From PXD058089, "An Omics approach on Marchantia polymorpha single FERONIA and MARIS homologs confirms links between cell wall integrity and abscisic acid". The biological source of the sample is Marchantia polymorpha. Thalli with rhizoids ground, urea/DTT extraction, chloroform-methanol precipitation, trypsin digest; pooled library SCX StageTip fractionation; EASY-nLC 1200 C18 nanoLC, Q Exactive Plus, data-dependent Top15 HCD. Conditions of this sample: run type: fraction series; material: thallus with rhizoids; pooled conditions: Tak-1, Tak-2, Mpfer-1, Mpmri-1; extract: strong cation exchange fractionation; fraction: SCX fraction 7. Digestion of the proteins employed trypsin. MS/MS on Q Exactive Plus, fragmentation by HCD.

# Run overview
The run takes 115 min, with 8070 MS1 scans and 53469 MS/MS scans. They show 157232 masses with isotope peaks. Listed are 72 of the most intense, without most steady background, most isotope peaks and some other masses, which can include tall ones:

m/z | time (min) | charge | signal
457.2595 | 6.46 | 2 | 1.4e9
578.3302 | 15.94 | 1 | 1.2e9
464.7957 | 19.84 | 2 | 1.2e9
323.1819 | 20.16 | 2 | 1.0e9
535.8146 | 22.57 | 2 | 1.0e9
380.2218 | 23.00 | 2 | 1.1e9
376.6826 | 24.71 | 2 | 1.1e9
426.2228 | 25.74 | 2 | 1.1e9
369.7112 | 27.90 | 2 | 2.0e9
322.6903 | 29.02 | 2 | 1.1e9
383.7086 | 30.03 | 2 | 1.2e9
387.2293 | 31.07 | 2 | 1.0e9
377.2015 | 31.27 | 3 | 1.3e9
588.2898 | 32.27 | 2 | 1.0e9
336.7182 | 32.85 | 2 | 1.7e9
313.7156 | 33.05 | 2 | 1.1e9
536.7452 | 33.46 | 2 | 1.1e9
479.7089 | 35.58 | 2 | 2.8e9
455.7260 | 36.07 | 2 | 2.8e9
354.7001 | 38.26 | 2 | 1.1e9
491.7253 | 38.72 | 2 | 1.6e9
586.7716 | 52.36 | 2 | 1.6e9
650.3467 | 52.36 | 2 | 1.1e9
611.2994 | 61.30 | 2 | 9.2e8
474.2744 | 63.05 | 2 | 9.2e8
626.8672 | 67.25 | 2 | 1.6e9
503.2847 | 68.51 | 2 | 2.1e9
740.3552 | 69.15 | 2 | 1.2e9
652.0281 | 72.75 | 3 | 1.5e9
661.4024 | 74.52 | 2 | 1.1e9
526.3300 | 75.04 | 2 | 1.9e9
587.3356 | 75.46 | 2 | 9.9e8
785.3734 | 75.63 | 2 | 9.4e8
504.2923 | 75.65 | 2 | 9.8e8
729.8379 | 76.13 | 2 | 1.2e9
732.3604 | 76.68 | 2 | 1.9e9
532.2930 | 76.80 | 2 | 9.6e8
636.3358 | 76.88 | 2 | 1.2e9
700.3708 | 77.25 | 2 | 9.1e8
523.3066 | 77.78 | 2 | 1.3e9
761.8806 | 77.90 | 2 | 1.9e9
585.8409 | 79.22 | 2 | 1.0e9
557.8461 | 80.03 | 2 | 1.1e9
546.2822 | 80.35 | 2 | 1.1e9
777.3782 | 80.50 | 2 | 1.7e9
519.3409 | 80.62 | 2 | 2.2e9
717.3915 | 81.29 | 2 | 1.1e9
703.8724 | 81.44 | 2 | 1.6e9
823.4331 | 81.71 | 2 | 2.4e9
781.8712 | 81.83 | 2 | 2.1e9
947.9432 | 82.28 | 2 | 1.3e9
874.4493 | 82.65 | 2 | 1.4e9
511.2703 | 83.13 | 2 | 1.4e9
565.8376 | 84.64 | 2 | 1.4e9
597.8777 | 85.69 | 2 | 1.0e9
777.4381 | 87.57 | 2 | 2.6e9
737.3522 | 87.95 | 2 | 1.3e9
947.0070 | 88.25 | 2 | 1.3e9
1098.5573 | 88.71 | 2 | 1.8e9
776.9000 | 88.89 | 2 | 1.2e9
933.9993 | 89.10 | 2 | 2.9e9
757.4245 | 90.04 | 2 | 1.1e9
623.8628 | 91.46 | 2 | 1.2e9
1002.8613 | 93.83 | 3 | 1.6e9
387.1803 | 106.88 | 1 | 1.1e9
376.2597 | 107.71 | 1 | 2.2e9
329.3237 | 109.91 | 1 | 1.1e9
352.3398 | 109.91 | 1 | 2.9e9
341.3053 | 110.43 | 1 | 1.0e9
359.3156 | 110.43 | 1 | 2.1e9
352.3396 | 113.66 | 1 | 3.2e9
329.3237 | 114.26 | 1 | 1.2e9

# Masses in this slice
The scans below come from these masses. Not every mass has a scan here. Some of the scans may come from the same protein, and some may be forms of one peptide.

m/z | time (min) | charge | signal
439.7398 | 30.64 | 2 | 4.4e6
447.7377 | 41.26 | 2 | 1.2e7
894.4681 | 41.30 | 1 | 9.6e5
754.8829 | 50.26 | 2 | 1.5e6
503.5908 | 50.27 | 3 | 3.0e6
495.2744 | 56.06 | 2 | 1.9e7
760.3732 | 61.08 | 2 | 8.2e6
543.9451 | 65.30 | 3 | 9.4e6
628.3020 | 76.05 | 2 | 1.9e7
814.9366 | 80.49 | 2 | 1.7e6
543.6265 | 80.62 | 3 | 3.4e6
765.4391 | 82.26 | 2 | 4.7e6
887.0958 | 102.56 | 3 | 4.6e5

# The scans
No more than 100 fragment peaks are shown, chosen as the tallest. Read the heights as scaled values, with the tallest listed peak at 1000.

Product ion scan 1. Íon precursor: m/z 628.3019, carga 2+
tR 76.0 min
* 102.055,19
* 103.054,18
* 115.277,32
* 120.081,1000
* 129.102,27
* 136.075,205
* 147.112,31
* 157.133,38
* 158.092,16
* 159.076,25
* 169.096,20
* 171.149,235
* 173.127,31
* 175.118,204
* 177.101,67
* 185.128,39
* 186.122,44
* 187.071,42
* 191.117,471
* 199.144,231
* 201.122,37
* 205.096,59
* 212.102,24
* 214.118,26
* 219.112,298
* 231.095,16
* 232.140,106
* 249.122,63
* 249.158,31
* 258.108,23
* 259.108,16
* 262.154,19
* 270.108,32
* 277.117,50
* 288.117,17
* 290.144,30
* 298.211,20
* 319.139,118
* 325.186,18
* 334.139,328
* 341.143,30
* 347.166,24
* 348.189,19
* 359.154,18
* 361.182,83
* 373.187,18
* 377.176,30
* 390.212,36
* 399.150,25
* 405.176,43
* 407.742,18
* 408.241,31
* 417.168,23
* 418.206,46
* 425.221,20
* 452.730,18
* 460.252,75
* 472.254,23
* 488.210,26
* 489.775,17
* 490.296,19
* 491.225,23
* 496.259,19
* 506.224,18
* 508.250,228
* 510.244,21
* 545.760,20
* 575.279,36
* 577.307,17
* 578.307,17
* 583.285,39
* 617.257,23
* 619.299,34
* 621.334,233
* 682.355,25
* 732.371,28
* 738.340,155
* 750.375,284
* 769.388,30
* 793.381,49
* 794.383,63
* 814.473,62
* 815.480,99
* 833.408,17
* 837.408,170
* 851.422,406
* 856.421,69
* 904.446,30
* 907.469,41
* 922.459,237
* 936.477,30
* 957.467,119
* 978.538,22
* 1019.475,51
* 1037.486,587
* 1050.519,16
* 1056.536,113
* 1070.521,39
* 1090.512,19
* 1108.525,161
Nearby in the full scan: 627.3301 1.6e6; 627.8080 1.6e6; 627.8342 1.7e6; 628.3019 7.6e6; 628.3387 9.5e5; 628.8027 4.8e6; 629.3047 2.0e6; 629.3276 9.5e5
Candidate: FADATEIFADR
How sure: confident, 99%
Runners-up: none in contention
Peak annotations:
| m/z | ion |
|---|---|
| 102.055 | imm. E |
| 120.081 | imm. F |
| 158.092 | y1-NH3+ |
| 159.076 | AD-CO internal |
| 175.118 | y1+ |
| 187.071 | AD internal |
| 191.117 | a2+ |
| 219.112 | b2+ |
| 231.095 | TE internal |
| 258.108 | ADA internal |
| 270.108 | DAT-H2O internal |
| 288.117 | DAT internal |
| 290.144 | y2+ |
| 334.139 | b3+ |
| 359.154 | ADAT internal |
| 361.182 | y3+ |
| 405.176 | b4+ |
| 452.730 | y8-H2O++ |
| 488.210 | b5-H2O+ |
| 491.225 | y4-NH3+ |
| 506.224 | b5+ |
| 508.250 | y4+ |
| 510.244 | y9-H2O++ |
| 545.760 | y10-H2O++ |
| 617.257 | b6-H2O+ |
| 619.299 | precursor-H2O++ |
| 621.334 | y5+ |
| 732.371 | y6-H2O+ |
| 750.375 | y6+ |
| 833.408 | y7-H2O+ |
| 851.422 | y7+ |
| 904.446 | y8-H2O+ |
| 922.459 | y8+ |
| 1019.475 | y9-H2O+ |
| 1037.486 | y9+ |
| 1090.512 | y10-H2O+ |
| 1108.525 | y10+ |

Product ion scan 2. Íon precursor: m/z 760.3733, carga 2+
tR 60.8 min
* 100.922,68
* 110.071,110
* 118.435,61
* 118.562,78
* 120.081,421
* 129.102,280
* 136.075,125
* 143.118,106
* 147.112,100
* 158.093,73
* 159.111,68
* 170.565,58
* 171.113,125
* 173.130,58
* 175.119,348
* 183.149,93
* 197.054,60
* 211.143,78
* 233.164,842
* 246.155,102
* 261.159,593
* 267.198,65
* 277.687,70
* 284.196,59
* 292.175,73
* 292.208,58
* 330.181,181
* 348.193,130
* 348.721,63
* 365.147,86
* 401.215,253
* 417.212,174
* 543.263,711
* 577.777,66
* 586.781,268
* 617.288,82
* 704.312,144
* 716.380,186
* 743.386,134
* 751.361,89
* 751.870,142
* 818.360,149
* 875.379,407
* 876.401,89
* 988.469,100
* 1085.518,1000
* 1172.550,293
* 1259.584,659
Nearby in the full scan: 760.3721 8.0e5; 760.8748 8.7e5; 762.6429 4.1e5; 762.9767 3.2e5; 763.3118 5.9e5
Candidate: IFSSPLGNSSEPER
How sure: confident, 99%
Runners-up: none in contention
Peak annotations:
| m/z | ion |
|---|---|
| 120.081 | imm. F |
| 143.118 | LG-CO internal |
| 158.093 | y1-NH3+ |
| 171.113 | LG internal |
| 175.119 | y1+ |
| 183.149 | PL-CO internal |
| 211.143 | PL internal |
| 233.164 | a2+ |
| 261.159 | b2+ |
| 330.181 | b3-H2O+ |
| 348.193 | b3+ |
| 401.215 | y3+ |
| 417.212 | b4-H2O+ |
| 543.263 | y10++ |
| 577.777 | y11-H2O++ |
| 586.781 | y11++ |
| 617.288 | y5+ |
| 704.312 | y6+ |
| 751.361 | precursor-H2O++ |
| 818.360 | y7+ |
| 875.379 | y8+ |
| 988.469 | y9+ |
| 1085.518 | y10+ |
| 1172.550 | y11+ |
| 1259.584 | y12+ |

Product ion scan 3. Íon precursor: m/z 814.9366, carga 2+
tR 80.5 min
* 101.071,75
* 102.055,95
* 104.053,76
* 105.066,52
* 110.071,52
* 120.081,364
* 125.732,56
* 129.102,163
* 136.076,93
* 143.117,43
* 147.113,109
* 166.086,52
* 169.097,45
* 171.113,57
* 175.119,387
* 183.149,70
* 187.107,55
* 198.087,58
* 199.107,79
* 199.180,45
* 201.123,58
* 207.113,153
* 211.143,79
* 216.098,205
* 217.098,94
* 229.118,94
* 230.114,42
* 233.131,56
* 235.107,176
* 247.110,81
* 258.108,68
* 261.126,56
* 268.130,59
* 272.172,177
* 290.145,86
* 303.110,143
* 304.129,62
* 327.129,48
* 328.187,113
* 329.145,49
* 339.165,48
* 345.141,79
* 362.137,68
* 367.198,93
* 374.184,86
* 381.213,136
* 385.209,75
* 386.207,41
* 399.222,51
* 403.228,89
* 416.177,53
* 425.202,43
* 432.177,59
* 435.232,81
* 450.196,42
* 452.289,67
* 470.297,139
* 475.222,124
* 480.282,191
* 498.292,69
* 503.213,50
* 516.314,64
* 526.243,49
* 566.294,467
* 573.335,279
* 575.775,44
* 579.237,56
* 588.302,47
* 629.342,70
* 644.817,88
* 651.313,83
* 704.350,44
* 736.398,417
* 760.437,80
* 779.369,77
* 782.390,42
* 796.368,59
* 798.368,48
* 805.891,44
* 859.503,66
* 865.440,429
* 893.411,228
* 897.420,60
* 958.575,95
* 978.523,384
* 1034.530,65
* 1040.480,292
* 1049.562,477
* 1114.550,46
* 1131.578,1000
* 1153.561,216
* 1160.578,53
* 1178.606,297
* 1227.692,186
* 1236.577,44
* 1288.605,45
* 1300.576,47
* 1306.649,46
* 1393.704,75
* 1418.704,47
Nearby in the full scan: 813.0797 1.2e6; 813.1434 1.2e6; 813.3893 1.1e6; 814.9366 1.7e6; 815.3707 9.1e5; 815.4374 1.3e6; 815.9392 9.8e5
Candidate: LPTSVPPEVSAFTQR
How sure: fairly confident, 90%
Runners-up: none in contention
Peak annotations:
| m/z | ion |
|---|---|
| 101.071 | imm. Q |
| 102.055 | imm. E |
| 120.081 | imm. F |
| 175.119 | y1+ |
| 183.149 | a2+ |
| 211.143 | b2+ |
| 381.213 | b4-H2O+ |
| 385.209 | PTSV internal |
| 399.222 | b4+ |
| 470.297 | a5+ |
| 480.282 | b5-H2O+ |
| 498.292 | b5+ |
| 566.294 | y10++ |
| 1034.530 | y9+ |
| 1114.550 | y10-NH3+ |
| 1131.578 | y10+ |
Apparently also in the isolation window: FSSQEALEYGLIDR, charge 2, m/z 814.40; its peaks: b2+ 235.107, y2+ 290.145, y3+ 403.228, b4+ 450.196, y4+ 516.314, y5+ 573.335, b5+ 579.237, y6+ 736.398, y7+ 865.440, y8+ 978.523, y9+ 1049.562, y10+ 1178.606

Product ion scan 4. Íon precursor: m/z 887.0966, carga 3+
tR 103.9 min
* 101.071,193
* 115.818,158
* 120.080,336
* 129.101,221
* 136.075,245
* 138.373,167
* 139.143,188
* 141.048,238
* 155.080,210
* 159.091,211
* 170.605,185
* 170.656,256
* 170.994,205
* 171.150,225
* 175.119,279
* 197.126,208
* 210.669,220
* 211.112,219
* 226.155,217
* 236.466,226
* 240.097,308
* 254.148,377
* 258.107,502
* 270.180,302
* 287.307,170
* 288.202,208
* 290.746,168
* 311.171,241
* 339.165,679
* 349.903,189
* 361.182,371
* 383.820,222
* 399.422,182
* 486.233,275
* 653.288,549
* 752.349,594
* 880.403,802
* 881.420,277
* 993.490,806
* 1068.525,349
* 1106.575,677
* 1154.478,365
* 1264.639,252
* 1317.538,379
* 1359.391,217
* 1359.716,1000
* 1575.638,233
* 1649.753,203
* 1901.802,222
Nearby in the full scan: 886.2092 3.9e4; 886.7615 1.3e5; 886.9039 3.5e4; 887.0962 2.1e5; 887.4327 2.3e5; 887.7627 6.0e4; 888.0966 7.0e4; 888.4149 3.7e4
Candidate: unknown

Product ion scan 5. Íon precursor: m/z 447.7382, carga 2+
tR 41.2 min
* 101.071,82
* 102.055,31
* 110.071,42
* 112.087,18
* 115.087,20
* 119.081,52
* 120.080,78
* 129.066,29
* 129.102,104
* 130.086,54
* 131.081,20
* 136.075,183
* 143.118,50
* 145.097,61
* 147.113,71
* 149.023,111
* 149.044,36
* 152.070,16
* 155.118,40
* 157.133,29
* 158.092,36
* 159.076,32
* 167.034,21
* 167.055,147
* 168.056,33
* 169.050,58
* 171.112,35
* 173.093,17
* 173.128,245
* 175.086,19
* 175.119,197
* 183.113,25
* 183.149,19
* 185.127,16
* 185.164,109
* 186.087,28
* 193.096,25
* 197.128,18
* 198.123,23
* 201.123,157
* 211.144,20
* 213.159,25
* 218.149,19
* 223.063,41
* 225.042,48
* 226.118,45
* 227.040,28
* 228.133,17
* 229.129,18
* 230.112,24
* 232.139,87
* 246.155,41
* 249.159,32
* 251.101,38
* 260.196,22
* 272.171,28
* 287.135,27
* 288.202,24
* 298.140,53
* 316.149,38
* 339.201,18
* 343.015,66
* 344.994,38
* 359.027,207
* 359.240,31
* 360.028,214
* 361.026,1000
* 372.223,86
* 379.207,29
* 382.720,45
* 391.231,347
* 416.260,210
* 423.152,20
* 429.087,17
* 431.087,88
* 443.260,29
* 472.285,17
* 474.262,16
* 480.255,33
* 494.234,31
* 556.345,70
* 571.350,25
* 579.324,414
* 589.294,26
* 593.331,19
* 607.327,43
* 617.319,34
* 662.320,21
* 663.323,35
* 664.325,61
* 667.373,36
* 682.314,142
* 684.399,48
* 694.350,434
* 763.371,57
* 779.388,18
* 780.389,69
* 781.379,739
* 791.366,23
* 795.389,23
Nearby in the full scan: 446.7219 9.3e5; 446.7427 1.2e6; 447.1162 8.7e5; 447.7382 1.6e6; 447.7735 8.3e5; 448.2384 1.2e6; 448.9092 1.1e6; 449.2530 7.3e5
Candidate: ISDYGLAR
How sure: confident, 99%
Runners-up: none in contention
Peak annotations:
| m/z | ion |
|---|---|
| 112.087 | imm. R-NH3 |
| 136.075 | imm. Y |
| 158.092 | y1-NH3+ |
| 173.128 | a2+ |
| 175.119 | y1+ |
| 183.113 | b2-H2O+ |
| 201.123 | b2+ |
| 229.129 | y2-NH3+ |
| 246.155 | y2+ |
| 298.140 | b3-H2O+ |
| 316.149 | b3+ |
| 359.240 | y3+ |
| 416.260 | y4+ |
| 423.152 | SDYG internal |
| 579.324 | y5+ |
| 694.350 | y6+ |
| 763.371 | y7-H2O+ |
| 781.379 | y7+ |

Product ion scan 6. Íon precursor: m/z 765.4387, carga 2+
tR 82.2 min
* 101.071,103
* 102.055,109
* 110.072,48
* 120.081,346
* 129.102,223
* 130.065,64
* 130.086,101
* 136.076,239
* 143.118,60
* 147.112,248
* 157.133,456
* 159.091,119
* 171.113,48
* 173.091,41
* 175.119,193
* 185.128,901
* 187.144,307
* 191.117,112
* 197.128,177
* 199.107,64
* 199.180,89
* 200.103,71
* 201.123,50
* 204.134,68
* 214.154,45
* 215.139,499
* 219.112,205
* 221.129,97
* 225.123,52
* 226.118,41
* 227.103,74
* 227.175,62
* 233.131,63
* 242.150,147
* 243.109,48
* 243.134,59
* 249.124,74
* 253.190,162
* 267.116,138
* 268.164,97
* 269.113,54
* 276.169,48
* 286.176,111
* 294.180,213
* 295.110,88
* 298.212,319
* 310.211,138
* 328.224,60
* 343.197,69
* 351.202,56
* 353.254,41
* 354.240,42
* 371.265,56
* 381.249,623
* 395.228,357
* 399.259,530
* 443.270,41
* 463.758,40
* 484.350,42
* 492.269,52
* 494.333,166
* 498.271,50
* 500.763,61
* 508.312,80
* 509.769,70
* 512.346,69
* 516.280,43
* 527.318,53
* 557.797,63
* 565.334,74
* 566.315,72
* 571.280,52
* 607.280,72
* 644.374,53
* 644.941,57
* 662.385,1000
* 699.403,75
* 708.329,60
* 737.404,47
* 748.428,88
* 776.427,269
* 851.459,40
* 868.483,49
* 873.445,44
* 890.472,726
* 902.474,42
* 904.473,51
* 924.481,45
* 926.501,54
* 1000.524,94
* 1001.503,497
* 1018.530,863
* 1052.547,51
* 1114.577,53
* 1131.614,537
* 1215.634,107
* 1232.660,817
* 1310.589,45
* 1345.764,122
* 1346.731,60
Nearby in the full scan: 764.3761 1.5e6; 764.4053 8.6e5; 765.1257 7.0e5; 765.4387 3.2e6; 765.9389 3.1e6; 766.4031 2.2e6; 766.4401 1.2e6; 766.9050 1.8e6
Candidate: ALITLQNNPGLTFK
How sure: confident, 99%
Runners-up: none in contention
Peak annotations:
| m/z | ion |
|---|---|
| 101.071 | imm. Q |
| 120.081 | imm. F |
| 129.102 | y1-H2O+ |
| 130.086 | y1-NH3+ |
| 143.118 | GL-CO internal |
| 147.112 | y1+ |
| 157.133 | a2+ |
| 171.113 | GL internal |
| 185.128 | b2+ |
| 187.144 | IT-CO internal |
| 197.128 | IT-H2O internal |
| 199.180 | LI-CO internal |
| 214.154 | LQ-CO internal |
| 215.139 | IT internal |
| 221.129 | TF-CO internal |
| 227.175 | LI internal |
| 242.150 | LQ internal |
| 243.109 | QN internal |
| 249.124 | TF internal |
| 268.164 | PGL internal |
| 276.169 | y2-H2O+ |
| 294.180 | y2+ |
| 298.212 | b3+ |
| 310.211 | LIT-H2O internal |
| 328.224 | LIT internal |
| 343.197 | TLQ internal |
| 371.265 | a4+ |
| 381.249 | b4-H2O+ |
| 395.228 | y3+ |
| 399.259 | b4+ |
| 484.350 | a5+ |
| 494.333 | b5-H2O+ |
| 500.763 | y9-H2O++ |
| 508.312 | y4+ |
| 509.769 | y9++ |
| 512.346 | b5+ |
| 516.280 | PGLTF internal |
| 557.797 | y10-NH3++ |
| 565.334 | y5+ |
| 566.315 | y10++ |
| 644.374 | y6-H2O+ |
| 662.385 | y6+ |
| 776.427 | y7+ |
| 851.459 | b8-NH3+ |
| 868.483 | b8+ |
| 873.445 | y8-NH3+ |
| 890.472 | y8+ |
| 1000.524 | y9-H2O+ |
| 1001.503 | y9-NH3+ |
| 1018.530 | y9+ |
| 1114.577 | y10-NH3+ |
| 1131.614 | y10+ |
| 1215.634 | y11-NH3+ |
| 1232.660 | y11+ |

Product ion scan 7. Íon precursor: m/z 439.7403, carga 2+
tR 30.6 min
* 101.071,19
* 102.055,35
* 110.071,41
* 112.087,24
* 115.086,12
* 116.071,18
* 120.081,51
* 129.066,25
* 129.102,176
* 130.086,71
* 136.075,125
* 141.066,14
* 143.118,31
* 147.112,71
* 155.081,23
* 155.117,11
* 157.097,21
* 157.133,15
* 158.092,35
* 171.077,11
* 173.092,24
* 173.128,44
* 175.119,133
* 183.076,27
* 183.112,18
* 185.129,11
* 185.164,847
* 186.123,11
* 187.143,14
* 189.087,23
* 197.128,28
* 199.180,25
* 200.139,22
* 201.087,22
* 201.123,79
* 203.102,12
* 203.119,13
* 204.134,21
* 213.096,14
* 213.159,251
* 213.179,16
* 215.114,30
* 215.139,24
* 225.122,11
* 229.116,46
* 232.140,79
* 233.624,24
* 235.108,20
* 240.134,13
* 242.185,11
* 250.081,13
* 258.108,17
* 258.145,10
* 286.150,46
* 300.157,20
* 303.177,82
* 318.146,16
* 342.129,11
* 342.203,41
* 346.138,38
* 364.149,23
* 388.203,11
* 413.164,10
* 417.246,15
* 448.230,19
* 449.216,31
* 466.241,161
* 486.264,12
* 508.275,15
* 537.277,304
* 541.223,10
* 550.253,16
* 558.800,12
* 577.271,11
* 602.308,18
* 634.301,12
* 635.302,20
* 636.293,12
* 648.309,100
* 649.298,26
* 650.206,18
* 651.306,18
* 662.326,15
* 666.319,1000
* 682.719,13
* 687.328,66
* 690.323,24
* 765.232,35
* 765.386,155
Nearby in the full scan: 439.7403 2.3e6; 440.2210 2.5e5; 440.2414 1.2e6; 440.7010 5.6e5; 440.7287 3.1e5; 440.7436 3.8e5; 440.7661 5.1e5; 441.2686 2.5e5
Candidate: LVEAYAGR
How sure: confident, 99%
Runners-up: none in contention
Peak annotations:
| m/z | ion |
|---|---|
| 101.071 | AG-CO internal |
| 102.055 | imm. E |
| 112.087 | imm. R-NH3 |
| 129.066 | AG internal |
| 136.075 | imm. Y |
| 158.092 | y1-NH3+ |
| 173.092 | EA-CO internal |
| 175.119 | y1+ |
| 183.076 | EA-H2O internal |
| 185.164 | a2+ |
| 201.087 | EA internal |
| 201.123 | VE-CO internal |
| 213.159 | b2+ |
| 215.114 | y2-NH3+ |
| 229.116 | VE internal |
| 232.140 | y2+ |
| 233.624 | y4++ |
| 235.108 | AY internal |
| 286.150 | y3-NH3+ |
| 300.157 | VEA internal |
| 303.177 | y3+ |
| 342.203 | b3+ |
| 346.138 | EAY-H2O internal |
| 364.149 | EAY internal |
| 448.230 | y4-H2O+ |
| 449.216 | y4-NH3+ |
| 466.241 | y4+ |
| 537.277 | y5+ |
| 648.309 | y6-H2O+ |
| 649.298 | y6-NH3+ |
| 666.319 | y6+ |
| 765.386 | y7+ |

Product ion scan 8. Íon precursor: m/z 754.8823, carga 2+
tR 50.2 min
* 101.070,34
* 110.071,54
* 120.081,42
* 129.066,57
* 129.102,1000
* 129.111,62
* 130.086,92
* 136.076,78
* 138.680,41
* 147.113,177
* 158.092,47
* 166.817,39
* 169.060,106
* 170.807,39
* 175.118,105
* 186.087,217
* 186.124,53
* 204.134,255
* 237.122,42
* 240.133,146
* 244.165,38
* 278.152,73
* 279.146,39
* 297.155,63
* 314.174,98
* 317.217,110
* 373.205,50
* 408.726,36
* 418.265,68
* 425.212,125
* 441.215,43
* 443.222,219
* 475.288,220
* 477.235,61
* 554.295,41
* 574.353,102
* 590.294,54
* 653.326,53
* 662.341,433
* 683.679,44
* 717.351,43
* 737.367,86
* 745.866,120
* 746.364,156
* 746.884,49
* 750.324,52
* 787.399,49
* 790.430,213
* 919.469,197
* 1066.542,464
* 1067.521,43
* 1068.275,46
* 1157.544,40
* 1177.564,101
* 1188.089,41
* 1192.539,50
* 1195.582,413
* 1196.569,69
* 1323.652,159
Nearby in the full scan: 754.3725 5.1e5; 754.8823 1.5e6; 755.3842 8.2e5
Candidate: GQKEFESEVGTLGK
How sure: confident, 99%
Runners-up: none in contention
Peak annotations:
| m/z | ion |
|---|---|
| 101.070 | imm. Q |
| 120.081 | imm. F |
| 129.102 | y1-H2O+ |
| 130.086 | y1-NH3+ |
| 147.113 | y1+ |
| 158.092 | a2+ |
| 169.060 | b2-NH3+ |
| 186.087 | b2+ |
| 186.124 | y2-H2O+ |
| 204.134 | y2+ |
| 297.155 | b3-NH3+ |
| 317.217 | y3+ |
| 418.265 | y4+ |
| 425.212 | b4-H2O+ |
| 443.222 | b4+ |
| 475.288 | y5+ |
| 574.353 | y6+ |
| 590.294 | b5+ |
| 653.326 | b12++ |
| 662.341 | y12++ |
| 745.866 | precursor-H2O++ |
| 746.364 | precursor-NH3++ |
| 790.430 | y8+ |
| 919.469 | y9+ |
| 1066.542 | y10+ |
| 1177.564 | y11-H2O+ |
| 1192.539 | b11+ |
| 1195.582 | y11+ |

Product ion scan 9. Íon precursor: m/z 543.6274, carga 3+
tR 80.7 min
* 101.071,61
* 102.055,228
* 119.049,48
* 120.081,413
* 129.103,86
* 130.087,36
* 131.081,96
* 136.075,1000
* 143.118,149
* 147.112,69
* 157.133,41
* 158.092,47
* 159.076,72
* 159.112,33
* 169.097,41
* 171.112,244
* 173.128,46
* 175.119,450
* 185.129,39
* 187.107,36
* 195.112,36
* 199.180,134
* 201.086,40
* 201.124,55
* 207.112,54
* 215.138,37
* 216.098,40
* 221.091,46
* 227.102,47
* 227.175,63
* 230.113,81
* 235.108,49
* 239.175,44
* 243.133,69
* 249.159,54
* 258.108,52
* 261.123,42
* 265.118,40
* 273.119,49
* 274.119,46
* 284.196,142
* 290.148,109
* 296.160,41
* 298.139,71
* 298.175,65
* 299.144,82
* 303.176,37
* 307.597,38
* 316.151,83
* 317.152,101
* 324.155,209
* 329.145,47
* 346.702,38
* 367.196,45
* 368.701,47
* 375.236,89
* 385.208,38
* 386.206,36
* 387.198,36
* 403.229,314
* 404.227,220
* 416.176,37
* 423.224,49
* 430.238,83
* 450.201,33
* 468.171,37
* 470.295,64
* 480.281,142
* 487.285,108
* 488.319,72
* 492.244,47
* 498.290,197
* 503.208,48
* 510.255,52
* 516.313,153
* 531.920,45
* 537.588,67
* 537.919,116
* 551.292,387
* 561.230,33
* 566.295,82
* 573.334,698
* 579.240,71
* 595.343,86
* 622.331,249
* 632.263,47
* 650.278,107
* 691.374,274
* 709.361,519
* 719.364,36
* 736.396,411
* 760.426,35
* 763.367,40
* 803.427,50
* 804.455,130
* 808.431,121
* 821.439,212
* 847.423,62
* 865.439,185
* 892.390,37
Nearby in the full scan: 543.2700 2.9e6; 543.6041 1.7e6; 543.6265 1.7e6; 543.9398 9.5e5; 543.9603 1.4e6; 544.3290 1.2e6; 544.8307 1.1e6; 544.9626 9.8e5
Same neutral mass as scan 3, in a different charge state and at about the same time. The peaks in common include scan 3's b5+, y1+ and y10++.
Candidate: LPTSVPPEVSAFTQR
How sure: confident, 99%
Runners-up: none in contention
Peak annotations:
| m/z | ion |
|---|---|
| 101.071 | imm. Q |
| 102.055 | imm. E |
| 120.081 | imm. F |
| 158.092 | y1-NH3+ |
| 175.119 | y1+ |
| 284.196 | a3+ |
| 298.139 | EVS-H2O internal |
| 303.176 | y2+ |
| 316.151 | EVS internal |
| 324.155 | PPE internal |
| 385.208 | PTSV internal |
| 387.198 | y3-NH3+ |
| 404.227 | y3+ |
| 423.224 | VPPE internal |
| 470.295 | a5+ |
| 480.281 | b5-H2O+ |
| 498.290 | b5+ |
| 510.255 | PPEVS internal |
| 551.292 | y4+ |
| 566.295 | y10++ |
| 595.343 | b6+ |
| 622.331 | y5+ |
| 709.361 | y6+ |
| 803.427 | b8-H2O+ |
| 808.431 | y7+ |
| 821.439 | b8+ |
Apparently also in the isolation window: FSSQEALEYGLIDR, charge 3, m/z 543.27; its peaks: b2+ 235.108, y2+ 290.148, y3+ 403.229, b4+ 450.201, y4+ 516.313, y5+ 573.334, b5+ 579.240, b6+ 650.278, y6+ 736.396, y7+ 865.439

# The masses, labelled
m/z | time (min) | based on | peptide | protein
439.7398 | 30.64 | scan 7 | LVEAYAGR | Uncharacterized protein (A0AAF6AM18)
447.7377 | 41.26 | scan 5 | ISDYGLAR | Protein kinase domain-containing protein (A0AAF6BXX8)
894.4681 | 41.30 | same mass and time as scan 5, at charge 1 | ISDYGLAR | Protein kinase domain-containing protein (A0AAF6BXX8)
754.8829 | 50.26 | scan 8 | GQKEFESEVGTLGK | Protein kinase domain-containing protein (A0AAF6BXX8)
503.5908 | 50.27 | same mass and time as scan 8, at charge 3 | GQKEFESEVGTLGK | Protein kinase domain-containing protein (A0AAF6BXX8)
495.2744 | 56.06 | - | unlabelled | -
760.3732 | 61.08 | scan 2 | IFSSPLGNSSEPER | Uncharacterized protein (A0AAF6AM18)
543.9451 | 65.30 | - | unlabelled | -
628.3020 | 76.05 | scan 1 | FADATEIFADR | Uncharacterized protein (A0AAF6AM18)
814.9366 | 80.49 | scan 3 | LPTSVPPEVSAFTQR | Uncharacterized protein (A0AAF6AM18)
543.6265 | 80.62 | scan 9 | LPTSVPPEVSAFTQR | Uncharacterized protein (A0AAF6AM18)
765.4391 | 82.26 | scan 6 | ALITLQNNPGLTFK | Uncharacterized protein (A0AAF6AM18)
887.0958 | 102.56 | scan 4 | unlabelled | -

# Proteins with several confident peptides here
- Scans 1, 2, 3, 6, 7 and 9: 5 peptides of Uncharacterized protein (Mp_1g06120, A0AAF6AM18). These scans cover residues 220-233, 359-369, 510-517 and 536-564 of its 580 residues.
- Scans 5 and 8: 2 peptides of Protein kinase domain-containing protein (Mp_7g09940, A0AAF6BXX8). These scans cover residues 604-617 and 707-714 of its 862 residues.